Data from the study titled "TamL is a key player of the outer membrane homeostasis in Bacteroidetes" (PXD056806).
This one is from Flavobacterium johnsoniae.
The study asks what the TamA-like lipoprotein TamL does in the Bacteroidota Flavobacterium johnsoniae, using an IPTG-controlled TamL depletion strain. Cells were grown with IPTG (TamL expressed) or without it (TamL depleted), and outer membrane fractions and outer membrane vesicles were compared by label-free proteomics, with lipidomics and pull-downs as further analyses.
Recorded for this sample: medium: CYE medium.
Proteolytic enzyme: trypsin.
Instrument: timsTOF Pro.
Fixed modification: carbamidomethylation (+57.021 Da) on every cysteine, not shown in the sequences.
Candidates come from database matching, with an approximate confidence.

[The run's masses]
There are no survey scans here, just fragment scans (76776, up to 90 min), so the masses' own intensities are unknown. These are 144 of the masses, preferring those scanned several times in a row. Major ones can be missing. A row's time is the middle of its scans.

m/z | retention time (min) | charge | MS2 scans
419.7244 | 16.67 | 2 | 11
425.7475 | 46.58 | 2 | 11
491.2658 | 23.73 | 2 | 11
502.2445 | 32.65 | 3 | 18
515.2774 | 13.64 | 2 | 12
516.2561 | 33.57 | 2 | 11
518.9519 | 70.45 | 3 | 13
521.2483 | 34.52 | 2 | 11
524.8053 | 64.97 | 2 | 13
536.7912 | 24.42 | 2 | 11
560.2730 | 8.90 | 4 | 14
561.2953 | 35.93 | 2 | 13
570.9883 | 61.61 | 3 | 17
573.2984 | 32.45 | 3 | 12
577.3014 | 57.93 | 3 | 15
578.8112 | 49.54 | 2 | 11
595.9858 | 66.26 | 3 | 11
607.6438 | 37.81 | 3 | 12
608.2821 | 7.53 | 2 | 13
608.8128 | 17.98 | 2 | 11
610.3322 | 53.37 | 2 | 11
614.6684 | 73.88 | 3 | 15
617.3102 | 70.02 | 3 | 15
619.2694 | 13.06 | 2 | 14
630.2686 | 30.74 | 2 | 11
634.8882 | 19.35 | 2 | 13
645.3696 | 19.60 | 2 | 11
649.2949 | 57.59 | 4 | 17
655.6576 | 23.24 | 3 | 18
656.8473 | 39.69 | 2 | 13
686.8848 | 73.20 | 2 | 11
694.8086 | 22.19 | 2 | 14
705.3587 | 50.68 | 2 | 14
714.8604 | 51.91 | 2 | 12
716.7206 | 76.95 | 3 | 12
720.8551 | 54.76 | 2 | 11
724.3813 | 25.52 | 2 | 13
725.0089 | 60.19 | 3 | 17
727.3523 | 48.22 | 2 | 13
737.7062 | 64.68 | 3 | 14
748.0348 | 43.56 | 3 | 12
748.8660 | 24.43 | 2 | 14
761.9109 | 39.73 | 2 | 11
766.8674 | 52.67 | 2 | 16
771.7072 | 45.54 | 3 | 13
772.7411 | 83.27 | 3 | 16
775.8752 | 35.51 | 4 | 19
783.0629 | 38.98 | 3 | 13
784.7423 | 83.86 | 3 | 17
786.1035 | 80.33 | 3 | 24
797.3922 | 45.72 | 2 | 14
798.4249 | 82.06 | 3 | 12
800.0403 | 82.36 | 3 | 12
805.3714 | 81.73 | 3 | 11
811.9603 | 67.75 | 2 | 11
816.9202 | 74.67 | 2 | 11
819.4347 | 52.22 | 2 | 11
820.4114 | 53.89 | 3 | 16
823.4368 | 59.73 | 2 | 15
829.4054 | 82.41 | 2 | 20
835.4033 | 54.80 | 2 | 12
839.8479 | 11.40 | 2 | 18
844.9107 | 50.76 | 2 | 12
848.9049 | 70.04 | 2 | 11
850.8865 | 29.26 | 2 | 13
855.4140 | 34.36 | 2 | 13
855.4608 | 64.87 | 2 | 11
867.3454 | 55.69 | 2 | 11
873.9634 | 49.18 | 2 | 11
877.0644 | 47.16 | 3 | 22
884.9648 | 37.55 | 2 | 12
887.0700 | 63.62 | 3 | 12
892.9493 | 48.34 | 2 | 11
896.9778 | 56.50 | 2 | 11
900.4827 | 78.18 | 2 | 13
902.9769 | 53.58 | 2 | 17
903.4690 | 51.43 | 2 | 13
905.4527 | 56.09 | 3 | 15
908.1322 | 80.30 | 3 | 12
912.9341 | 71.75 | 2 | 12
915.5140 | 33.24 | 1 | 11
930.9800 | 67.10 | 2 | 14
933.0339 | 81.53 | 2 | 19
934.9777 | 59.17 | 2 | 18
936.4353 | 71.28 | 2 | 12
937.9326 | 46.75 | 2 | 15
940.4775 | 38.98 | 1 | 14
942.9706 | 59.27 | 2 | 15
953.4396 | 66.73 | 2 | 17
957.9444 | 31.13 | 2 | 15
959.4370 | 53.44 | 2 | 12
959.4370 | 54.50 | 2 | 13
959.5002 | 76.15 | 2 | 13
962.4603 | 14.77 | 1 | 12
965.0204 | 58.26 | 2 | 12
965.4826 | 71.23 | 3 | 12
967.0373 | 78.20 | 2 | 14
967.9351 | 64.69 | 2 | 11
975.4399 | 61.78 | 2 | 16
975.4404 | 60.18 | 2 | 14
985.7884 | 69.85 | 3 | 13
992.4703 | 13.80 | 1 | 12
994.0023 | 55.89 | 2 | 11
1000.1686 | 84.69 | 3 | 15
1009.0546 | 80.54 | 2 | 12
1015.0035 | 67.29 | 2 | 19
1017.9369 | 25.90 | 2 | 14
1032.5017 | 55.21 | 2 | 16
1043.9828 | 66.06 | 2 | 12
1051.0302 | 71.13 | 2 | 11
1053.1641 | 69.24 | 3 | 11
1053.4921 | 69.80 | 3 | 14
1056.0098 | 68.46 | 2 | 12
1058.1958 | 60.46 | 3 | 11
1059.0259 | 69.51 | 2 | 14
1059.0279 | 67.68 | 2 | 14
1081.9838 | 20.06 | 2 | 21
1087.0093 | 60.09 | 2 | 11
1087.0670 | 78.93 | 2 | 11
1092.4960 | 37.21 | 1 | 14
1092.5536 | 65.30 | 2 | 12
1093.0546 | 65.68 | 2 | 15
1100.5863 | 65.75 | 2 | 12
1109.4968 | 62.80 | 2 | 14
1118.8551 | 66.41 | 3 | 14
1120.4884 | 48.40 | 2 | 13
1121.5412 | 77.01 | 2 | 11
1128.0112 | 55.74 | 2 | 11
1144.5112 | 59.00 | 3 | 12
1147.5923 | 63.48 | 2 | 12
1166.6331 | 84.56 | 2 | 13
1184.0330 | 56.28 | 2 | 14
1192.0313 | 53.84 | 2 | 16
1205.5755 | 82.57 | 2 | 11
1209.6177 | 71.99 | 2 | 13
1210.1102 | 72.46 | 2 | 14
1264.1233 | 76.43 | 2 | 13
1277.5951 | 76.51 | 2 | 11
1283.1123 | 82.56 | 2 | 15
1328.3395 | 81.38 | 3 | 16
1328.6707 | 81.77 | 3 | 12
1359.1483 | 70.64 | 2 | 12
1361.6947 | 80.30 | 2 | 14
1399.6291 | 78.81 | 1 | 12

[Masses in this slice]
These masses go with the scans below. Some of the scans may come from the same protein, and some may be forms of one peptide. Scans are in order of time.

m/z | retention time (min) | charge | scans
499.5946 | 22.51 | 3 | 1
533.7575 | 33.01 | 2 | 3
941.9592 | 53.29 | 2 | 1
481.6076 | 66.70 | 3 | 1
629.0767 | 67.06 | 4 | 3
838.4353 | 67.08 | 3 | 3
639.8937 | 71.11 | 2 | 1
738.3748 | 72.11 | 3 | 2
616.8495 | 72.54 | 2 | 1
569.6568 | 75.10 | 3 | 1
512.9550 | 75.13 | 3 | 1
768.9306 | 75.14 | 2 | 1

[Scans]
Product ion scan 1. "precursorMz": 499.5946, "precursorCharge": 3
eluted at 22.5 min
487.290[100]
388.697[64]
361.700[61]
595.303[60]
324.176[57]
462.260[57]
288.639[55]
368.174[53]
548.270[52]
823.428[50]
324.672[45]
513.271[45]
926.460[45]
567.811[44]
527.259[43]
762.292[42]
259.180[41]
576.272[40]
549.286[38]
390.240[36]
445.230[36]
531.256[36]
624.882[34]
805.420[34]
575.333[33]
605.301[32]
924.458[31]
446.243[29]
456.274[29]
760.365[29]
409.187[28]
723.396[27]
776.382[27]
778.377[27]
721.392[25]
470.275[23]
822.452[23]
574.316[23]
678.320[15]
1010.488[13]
Best hit: AHVHMVTFSPDKK - near certain, 99%
From: 6-phosphogluconolactonase (Fjoh_2451, A5FH49)
Fragment matches: y4 487.290, b7(2+) 388.697, y10(2+) 595.303, b5(2+) 288.639, int. VHM 368.174, b5 576.272, y3 390.240, b4 445.230, y7-NH3 805.420, b7 776.382, y6 721.392, y7 822.452, y5 574.316, b9 1010.488

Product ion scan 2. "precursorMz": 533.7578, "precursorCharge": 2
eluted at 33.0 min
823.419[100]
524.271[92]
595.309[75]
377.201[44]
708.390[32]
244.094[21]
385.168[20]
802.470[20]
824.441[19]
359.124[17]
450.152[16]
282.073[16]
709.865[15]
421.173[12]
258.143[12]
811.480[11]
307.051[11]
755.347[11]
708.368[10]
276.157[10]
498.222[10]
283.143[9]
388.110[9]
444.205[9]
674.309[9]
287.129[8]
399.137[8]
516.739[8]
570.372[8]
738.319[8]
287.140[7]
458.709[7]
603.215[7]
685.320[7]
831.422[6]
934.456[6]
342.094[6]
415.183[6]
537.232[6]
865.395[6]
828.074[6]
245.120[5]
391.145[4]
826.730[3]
Best hit: DQDLAFTEK - near certain, 99%
From: Uncharacterized protein (SAMN05444388_102620, A0A1M5JN60)
Fragment matches: y7 823.419, y4 524.271, y5 595.309, y3 377.201, y6 708.390, b2 244.094, b3 359.124, y2-H2O 258.143, y2 276.157, y8-NH3 934.456, b3-NH3 342.094

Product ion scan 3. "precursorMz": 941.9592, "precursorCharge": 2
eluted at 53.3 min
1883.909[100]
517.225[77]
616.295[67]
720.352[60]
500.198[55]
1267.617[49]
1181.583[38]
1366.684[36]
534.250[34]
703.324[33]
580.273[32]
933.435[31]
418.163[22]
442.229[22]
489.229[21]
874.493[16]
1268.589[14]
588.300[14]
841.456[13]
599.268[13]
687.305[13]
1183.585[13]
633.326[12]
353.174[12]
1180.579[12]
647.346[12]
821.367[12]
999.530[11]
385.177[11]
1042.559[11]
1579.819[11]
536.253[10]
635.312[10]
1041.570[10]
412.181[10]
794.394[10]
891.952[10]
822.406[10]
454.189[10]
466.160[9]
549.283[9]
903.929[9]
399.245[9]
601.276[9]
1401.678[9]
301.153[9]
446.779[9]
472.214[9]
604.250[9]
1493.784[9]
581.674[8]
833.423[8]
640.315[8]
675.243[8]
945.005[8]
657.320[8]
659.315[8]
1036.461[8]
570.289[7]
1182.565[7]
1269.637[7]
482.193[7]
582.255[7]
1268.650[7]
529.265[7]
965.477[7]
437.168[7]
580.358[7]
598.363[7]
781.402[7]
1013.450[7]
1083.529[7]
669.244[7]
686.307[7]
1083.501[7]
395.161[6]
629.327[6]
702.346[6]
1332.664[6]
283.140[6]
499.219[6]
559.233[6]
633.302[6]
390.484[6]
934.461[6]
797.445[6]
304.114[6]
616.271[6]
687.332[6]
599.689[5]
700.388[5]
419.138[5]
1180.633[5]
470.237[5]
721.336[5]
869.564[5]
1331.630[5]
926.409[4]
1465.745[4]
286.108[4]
Best hit: SSENVVSPSYLSVSADNK - near certain, 99%
From: 6-phosphogluconolactonase (Fjoh_2451, A5FH49)
Fragment matches: b5 517.225, b6 616.295, y7 720.352, b5-NH3 500.198, y12 1267.617, y13 1366.684, y5 534.250, b7 703.324, parent-NH3(2+) 933.435, b4 418.163, int. ENVV 442.229, a5 489.229, a6 588.300, b6-NH3 599.268, y6 633.326, y11 1180.579, y15 1579.819, y8 833.423, y15-H2O(2+) 781.402, y10 1083.529, b7-NH3 686.307, y7-H2O 702.346, b5-H2O 499.219, b3 304.114, b13-H2O 1331.630, y14 1465.745, b3-H2O 286.108

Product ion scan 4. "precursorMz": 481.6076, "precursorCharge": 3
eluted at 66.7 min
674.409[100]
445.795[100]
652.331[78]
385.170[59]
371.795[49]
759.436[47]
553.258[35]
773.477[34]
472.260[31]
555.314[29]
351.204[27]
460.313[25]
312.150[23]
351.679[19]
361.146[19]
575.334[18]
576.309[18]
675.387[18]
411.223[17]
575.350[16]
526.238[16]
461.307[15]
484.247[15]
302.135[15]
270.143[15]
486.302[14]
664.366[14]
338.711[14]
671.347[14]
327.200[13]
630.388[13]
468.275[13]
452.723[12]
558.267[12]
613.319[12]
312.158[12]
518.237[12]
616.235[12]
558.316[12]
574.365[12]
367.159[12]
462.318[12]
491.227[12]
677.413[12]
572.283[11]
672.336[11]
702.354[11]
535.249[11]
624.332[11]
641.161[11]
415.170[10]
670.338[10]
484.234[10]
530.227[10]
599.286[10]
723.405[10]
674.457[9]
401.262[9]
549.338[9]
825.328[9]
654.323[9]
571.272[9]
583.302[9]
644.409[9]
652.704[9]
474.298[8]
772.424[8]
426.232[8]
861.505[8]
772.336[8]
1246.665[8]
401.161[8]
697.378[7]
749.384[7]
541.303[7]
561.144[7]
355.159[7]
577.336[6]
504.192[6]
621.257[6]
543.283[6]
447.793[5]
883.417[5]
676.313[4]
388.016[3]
Best hit: VPTADVSVVDLTVK - near certain, 99%
From: Glyceraldehyde-3-phosphate dehydrogenase (SAMN05444388_10260, A0A1M6XR97)
Fragment matches: y6 674.409, b7-H2O 652.331, int. PTAD 385.170, y7 773.477, a6 555.314, b4-H2O 351.204, y4 460.313, y5 575.334, int. DVS 302.135, int. PTA 270.143, y5-NH3 558.316, b7 670.338, b5 484.234, int. PTADVS 571.272, b6 583.302, y12 1246.665

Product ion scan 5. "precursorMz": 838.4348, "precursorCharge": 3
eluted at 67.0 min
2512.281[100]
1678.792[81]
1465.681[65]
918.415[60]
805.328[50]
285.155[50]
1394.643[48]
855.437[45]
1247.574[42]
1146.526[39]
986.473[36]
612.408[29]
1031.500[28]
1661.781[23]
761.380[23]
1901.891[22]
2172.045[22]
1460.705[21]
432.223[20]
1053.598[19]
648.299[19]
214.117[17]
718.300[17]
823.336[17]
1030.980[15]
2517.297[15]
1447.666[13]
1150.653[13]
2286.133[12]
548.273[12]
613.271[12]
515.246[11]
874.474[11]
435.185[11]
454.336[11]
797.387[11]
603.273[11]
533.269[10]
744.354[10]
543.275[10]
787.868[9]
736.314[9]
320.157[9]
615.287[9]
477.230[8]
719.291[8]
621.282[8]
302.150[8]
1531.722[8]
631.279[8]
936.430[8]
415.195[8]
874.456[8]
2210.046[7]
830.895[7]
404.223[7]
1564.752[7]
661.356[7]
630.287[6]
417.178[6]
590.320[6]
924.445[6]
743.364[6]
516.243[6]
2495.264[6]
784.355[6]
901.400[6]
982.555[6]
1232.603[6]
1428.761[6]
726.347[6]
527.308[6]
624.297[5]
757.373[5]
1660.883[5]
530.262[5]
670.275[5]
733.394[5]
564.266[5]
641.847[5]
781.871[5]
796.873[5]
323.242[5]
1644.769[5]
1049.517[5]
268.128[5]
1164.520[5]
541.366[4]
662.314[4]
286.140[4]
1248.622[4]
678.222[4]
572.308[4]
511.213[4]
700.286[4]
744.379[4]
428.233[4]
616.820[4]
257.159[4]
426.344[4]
Best hit: KVIISAPSADAPMFVMGVNHETAK - very likely, 90%
From: Glyceraldehyde-3-phosphate dehydrogenase (SAMN05444388_10260, A0A1M6XR97)
Fragment matches: y8 855.437, y9 986.473, b6 612.408, y18 1901.891, y13 1460.705, b11 1053.598, b12 1150.653, y22 2286.133, b4 454.336, y10(2+) 543.275, y14 1531.722, b10 982.555, y11 1232.603, b14 1428.761, b11(2+) 527.308, y14-H2O(2+) 757.373, b3-H2O 323.242, b5 541.366, y11(2+) 616.820, a4 426.344

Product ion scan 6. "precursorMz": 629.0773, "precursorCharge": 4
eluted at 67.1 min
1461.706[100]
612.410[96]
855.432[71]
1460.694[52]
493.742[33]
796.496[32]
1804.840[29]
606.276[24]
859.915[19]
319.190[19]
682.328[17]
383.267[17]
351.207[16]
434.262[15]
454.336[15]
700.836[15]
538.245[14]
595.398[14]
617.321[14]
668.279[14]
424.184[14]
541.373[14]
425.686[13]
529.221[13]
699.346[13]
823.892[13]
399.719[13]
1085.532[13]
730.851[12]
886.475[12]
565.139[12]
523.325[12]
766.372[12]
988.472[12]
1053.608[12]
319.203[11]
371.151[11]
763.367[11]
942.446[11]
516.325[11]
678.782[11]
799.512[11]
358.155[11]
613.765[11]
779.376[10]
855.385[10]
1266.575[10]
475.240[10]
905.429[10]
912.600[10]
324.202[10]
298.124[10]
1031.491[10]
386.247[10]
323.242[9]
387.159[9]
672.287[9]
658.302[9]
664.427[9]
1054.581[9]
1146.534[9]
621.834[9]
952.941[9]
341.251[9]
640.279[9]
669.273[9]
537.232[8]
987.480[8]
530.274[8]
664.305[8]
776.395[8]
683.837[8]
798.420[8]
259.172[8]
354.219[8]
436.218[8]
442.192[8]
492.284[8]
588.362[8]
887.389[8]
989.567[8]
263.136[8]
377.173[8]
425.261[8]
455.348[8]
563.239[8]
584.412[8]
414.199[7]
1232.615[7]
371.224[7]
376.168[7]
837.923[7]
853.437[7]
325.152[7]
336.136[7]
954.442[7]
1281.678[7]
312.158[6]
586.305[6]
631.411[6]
Same neutral mass as scan 5, in a different charge state and at about the same time. The peaks in common include that scan's b4, b5, b6, b11, y8, y11 and y13.
Best hit: KVIISAPSADAPMFVMGVNHETAK - near certain, 99%
From: Glyceraldehyde-3-phosphate dehydrogenase (SAMN05444388_10260, A0A1M6XR97)
Fragment matches: b6 612.410, y8 855.432, y13 1460.694, y9(2+) 493.742, b8 796.496, y17 1804.840, int. PMFVM 606.276, y12(2+) 682.328, b9(2+) 434.262, b4 454.336, b5 541.373, y6 699.346, y15(2+) 823.892, y10 1085.532, y13(2+) 730.851, y14(2+) 766.372, b11 1053.608, y3 319.203, y18-H2O(2+) 942.446, int. PMFV 475.240, b3-H2O 323.242, y19(3+) 658.302, b3 341.251, y7 798.420, int. PSADA 442.192, b9-H2O(2+) 425.261, a6 584.412, y11 1232.615, int. PMF 376.168, b13 1281.678

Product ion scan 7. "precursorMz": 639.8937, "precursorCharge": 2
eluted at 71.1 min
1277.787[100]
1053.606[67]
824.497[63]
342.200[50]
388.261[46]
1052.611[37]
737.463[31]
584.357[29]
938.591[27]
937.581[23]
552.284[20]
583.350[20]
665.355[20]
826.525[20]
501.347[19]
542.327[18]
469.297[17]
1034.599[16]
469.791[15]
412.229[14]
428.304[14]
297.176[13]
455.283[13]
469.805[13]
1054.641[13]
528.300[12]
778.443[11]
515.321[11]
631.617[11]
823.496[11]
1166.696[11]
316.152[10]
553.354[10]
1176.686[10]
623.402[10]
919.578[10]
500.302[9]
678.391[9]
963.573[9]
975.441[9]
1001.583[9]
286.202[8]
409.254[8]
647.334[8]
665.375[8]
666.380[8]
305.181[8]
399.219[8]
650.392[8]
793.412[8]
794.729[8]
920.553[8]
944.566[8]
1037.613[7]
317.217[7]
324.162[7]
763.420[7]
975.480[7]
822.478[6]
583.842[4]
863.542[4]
Best hit: LIDLSVHIAGLK - near certain, 99%
From: Glyceraldehyde-3-phosphate dehydrogenase (SAMN05444388_10260, A0A1M6XR97)
Fragment matches: y8 824.497, b3 342.200, y4 388.261, y10 1052.611, y7 737.463, y9 M+1 938.591, y9 937.581, y11(2+) 583.350, y5 501.347, b5 542.327, y9(2+) 469.297, y10-H2O 1034.599, b4 455.283, b7 778.443, int. DLS 316.152, y9-H2O 919.578, b10-H2O 1001.583, y9-NH3 920.553, b9-H2O 944.566, y3 317.217

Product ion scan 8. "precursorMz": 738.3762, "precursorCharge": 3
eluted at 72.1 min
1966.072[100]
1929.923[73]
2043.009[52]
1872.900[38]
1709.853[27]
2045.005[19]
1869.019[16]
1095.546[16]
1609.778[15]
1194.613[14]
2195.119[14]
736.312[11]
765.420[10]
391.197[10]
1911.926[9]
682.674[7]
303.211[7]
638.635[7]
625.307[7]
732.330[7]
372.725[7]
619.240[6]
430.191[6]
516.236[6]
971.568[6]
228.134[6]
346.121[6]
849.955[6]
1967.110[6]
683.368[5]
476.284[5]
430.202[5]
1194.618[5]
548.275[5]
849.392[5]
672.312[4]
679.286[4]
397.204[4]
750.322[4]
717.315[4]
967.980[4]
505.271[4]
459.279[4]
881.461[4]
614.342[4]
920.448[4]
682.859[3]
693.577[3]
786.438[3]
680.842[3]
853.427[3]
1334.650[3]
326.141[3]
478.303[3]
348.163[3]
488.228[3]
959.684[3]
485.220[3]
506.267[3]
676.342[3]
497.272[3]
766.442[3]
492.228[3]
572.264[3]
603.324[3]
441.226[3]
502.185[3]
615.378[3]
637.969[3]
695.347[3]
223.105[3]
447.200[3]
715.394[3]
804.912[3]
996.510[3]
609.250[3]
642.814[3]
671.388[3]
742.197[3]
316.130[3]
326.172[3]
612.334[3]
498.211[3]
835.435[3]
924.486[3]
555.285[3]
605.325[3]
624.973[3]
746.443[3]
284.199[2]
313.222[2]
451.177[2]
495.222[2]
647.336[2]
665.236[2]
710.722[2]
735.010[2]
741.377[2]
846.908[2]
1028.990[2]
Best hit: GILGYTEDAVVSQDFISDKR - near certain, 99%
From: Glyceraldehyde-3-phosphate dehydrogenase (SAMN05444388_10260, A0A1M6XR97)
Fragment matches: y17 1929.923, y18 2043.009, y16 1872.900, y15 1709.853, y9 1095.546, y10 1194.613, y6 765.420, y17-H2O 1911.926, y2 303.211, int. VSQD 430.191, y9(2+) 548.275, b8 849.392, y4 505.271, b9 920.448, y12(2+) 682.859, y14(2+) 804.912, b6 605.325, b3 284.199, y11(2+) 647.336, y15-NH3(2+) 846.908

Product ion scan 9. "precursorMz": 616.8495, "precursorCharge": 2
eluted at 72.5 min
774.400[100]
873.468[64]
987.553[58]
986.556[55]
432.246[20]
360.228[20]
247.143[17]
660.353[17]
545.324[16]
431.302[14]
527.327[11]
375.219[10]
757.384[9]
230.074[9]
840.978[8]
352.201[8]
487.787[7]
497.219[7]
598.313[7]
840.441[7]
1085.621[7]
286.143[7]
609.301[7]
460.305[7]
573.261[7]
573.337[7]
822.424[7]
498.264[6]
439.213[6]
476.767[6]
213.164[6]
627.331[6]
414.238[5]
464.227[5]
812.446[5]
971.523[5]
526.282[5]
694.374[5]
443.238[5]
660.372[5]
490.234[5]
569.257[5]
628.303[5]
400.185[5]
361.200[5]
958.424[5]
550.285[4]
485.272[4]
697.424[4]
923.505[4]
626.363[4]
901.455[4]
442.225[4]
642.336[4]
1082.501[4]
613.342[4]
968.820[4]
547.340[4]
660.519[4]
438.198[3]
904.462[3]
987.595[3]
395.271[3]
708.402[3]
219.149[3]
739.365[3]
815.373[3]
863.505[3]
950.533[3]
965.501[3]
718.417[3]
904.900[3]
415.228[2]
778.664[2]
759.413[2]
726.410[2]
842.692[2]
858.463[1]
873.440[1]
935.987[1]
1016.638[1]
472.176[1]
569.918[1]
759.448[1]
Best hit: FVLVNDLGLDK - near certain, 99%
From: 6-phosphogluconolactonase (Fjoh_2451, A5FH49)
Fragment matches: y7 774.400, y8 873.468, y9 M+1 987.553, y9 986.556, y4 432.246, b3 360.228, b2 247.143, y6 660.353, y5 545.324, y5-H2O 527.327, y3 375.219, y7-NH3 757.384, int. ND 230.074, y10 1085.621, b5 573.337, y4-H2O 414.238, int. NDLG 400.185, y9-NH3(2+) 485.272, int. LVND 442.225, y6-H2O 642.336, a2 219.149, b8 858.463

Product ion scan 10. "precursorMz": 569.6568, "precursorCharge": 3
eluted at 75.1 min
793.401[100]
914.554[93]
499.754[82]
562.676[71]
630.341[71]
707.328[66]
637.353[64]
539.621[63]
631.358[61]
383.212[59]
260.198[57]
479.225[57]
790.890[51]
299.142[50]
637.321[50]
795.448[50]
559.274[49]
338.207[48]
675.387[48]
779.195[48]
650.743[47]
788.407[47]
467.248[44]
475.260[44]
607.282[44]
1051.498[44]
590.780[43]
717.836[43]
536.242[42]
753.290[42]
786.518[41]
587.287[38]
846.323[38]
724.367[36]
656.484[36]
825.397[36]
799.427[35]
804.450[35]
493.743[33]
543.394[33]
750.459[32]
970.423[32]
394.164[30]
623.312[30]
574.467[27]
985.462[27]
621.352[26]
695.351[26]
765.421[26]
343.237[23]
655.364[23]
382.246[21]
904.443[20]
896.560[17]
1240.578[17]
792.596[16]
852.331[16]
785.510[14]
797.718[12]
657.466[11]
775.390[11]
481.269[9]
Best hit: VAKETTYEEILAVLK - near certain, 99%
From: Glyceraldehyde-3-phosphate dehydrogenase (SAMN05444388_10260, A0A1M6XR97)
Fragment matches: b7 793.401, y8 914.554, b6 630.341, y11-H2O(2+) 631.358, y2 260.198, y14-H2O(2+) 795.448, b9 1051.498, y6 656.484, y14(2+) 804.450, y5 543.394, int. TYE 394.164, a7 765.421, b8-H2O 904.443, y8-H2O 896.560, y7 785.510, b7-H2O 775.390

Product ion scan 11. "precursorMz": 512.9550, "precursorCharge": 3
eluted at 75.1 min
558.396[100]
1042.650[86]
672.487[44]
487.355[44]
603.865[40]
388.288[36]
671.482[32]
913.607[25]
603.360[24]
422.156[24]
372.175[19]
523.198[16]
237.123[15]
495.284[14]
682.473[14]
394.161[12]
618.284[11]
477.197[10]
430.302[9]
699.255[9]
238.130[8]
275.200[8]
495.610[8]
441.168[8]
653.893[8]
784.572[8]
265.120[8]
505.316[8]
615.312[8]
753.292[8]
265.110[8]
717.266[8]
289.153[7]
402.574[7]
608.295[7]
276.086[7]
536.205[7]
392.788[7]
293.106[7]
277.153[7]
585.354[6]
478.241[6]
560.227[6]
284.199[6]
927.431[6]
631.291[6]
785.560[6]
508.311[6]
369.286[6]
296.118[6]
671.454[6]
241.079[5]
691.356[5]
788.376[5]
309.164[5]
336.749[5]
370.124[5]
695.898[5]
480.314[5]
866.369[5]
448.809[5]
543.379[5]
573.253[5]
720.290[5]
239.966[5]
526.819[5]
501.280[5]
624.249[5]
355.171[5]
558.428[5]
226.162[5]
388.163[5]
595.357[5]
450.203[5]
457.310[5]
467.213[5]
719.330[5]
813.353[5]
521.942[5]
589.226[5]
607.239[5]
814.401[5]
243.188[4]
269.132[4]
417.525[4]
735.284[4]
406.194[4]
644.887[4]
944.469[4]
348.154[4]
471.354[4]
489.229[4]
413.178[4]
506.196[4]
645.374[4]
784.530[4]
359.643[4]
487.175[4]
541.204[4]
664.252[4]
Best hit: ETTYEEILAVLKK - near certain, 99%
From: Glyceraldehyde-3-phosphate dehydrogenase (SAMN05444388_10260, A0A1M6XR97)
Fragment matches: y5 558.396, y9 1042.650, y4 487.355, y3 388.288, y6 671.482, y8 913.607, y10(2+) 603.360, int. YEE 422.156, int. EEI 372.175, int. TY-CO 237.123, int. TYE 394.161, b4-H2O 477.197, y11(2+) 653.893, y7 784.572, int. TY 265.120, b6 753.292, y10(3+) 402.574, y7(2+) 392.788, int. LAV 284.199, y12-NH3(2+) 695.898, b7 866.369, b5 624.249, y8(2+) 457.310, b6-H2O 735.284, y11-H2O(2+) 644.887, y11-NH3(2+) 645.374

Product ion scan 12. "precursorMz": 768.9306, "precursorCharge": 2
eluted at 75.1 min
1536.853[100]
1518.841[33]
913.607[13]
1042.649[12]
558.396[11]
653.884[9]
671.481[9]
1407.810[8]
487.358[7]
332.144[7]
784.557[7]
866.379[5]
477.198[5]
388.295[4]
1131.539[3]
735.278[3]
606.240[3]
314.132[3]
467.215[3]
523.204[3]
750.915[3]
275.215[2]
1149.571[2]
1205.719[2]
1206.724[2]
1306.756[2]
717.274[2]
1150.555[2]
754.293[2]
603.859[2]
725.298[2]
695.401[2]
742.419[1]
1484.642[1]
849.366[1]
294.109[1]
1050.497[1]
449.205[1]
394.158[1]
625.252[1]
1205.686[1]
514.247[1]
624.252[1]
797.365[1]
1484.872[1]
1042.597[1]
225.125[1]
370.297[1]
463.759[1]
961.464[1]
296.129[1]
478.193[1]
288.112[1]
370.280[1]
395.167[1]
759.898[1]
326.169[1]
Same neutral mass as scan 11, at another charge and at about the same time. The peaks in common include that scan's y3, y4, y5, y6, y7, y8, y9 and y11(2+).
Best hit: ETTYEEILAVLKK - near certain, 99%
From: Glyceraldehyde-3-phosphate dehydrogenase (SAMN05444388_10260, A0A1M6XR97)
Fragment matches: parent 1536.853, y8 913.607, y9 1042.649, y5 558.396, y11(2+) 653.884, y6 671.481, y12 1407.810, y4 487.358, b3 332.144, y7 784.557, b7 866.379, b4-H2O 477.198, y3 388.295, b6-H2O 735.278, b5-H2O 606.240, b3-H2O 314.132, int. TYEE 523.204, b10 1149.571, y10 1205.719, y10 M+1 1206.724, y11 1306.756, y12-H2O(2+) 695.401, b9 1050.497, int. TYE 394.158, b5 624.252, y3-H2O 370.280

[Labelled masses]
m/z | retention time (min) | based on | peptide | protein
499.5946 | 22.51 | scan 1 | AHVHMVTFSPDKK | 6-phosphogluconolactonase (A5FH49)
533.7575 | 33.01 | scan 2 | DQDLAFTEK | Uncharacterized protein (A0A1M5JN60)
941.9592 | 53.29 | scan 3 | SSENVVSPSYLSVSADNK | 6-phosphogluconolactonase (A5FH49)
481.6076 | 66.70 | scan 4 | VPTADVSVVDLTVK | Glyceraldehyde-3-phosphate dehydrogenase (A0A1M6XR97)
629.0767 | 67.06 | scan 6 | KVIISAPSADAPMFVMGVNHETAK | Glyceraldehyde-3-phosphate dehydrogenase (A0A1M6XR97)
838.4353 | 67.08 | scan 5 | KVIISAPSADAPMFVMGVNHETAK | Glyceraldehyde-3-phosphate dehydrogenase (A0A1M6XR97)
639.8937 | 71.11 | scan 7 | LIDLSVHIAGLK | Glyceraldehyde-3-phosphate dehydrogenase (A0A1M6XR97)
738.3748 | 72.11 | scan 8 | GILGYTEDAVVSQDFISDKR | Glyceraldehyde-3-phosphate dehydrogenase (A0A1M6XR97)
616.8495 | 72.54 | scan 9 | FVLVNDLGLDK | 6-phosphogluconolactonase (A5FH49)
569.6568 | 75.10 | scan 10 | VAKETTYEEILAVLK | Glyceraldehyde-3-phosphate dehydrogenase (A0A1M6XR97)
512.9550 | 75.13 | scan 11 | ETTYEEILAVLKK | Glyceraldehyde-3-phosphate dehydrogenase (A0A1M6XR97)
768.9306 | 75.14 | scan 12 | ETTYEEILAVLKK | Glyceraldehyde-3-phosphate dehydrogenase (A0A1M6XR97)

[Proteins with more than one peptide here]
- Scans 1, 3 and 9: 3 peptides of 6-phosphogluconolactonase (Fjoh_2451, A5FH49). These scans cover residues 56-73 and 165-188 of its 370 residues.
- Scans 4, 5, 6, 7, 8, 10, 11 and 12: 6 peptides of Glyceraldehyde-3-phosphate dehydrogenase (SAMN05444388_10260, A0A1M6XR97). These scans cover residues 117-140, 234-263, 271-290 and 323-334 of its 334 residues.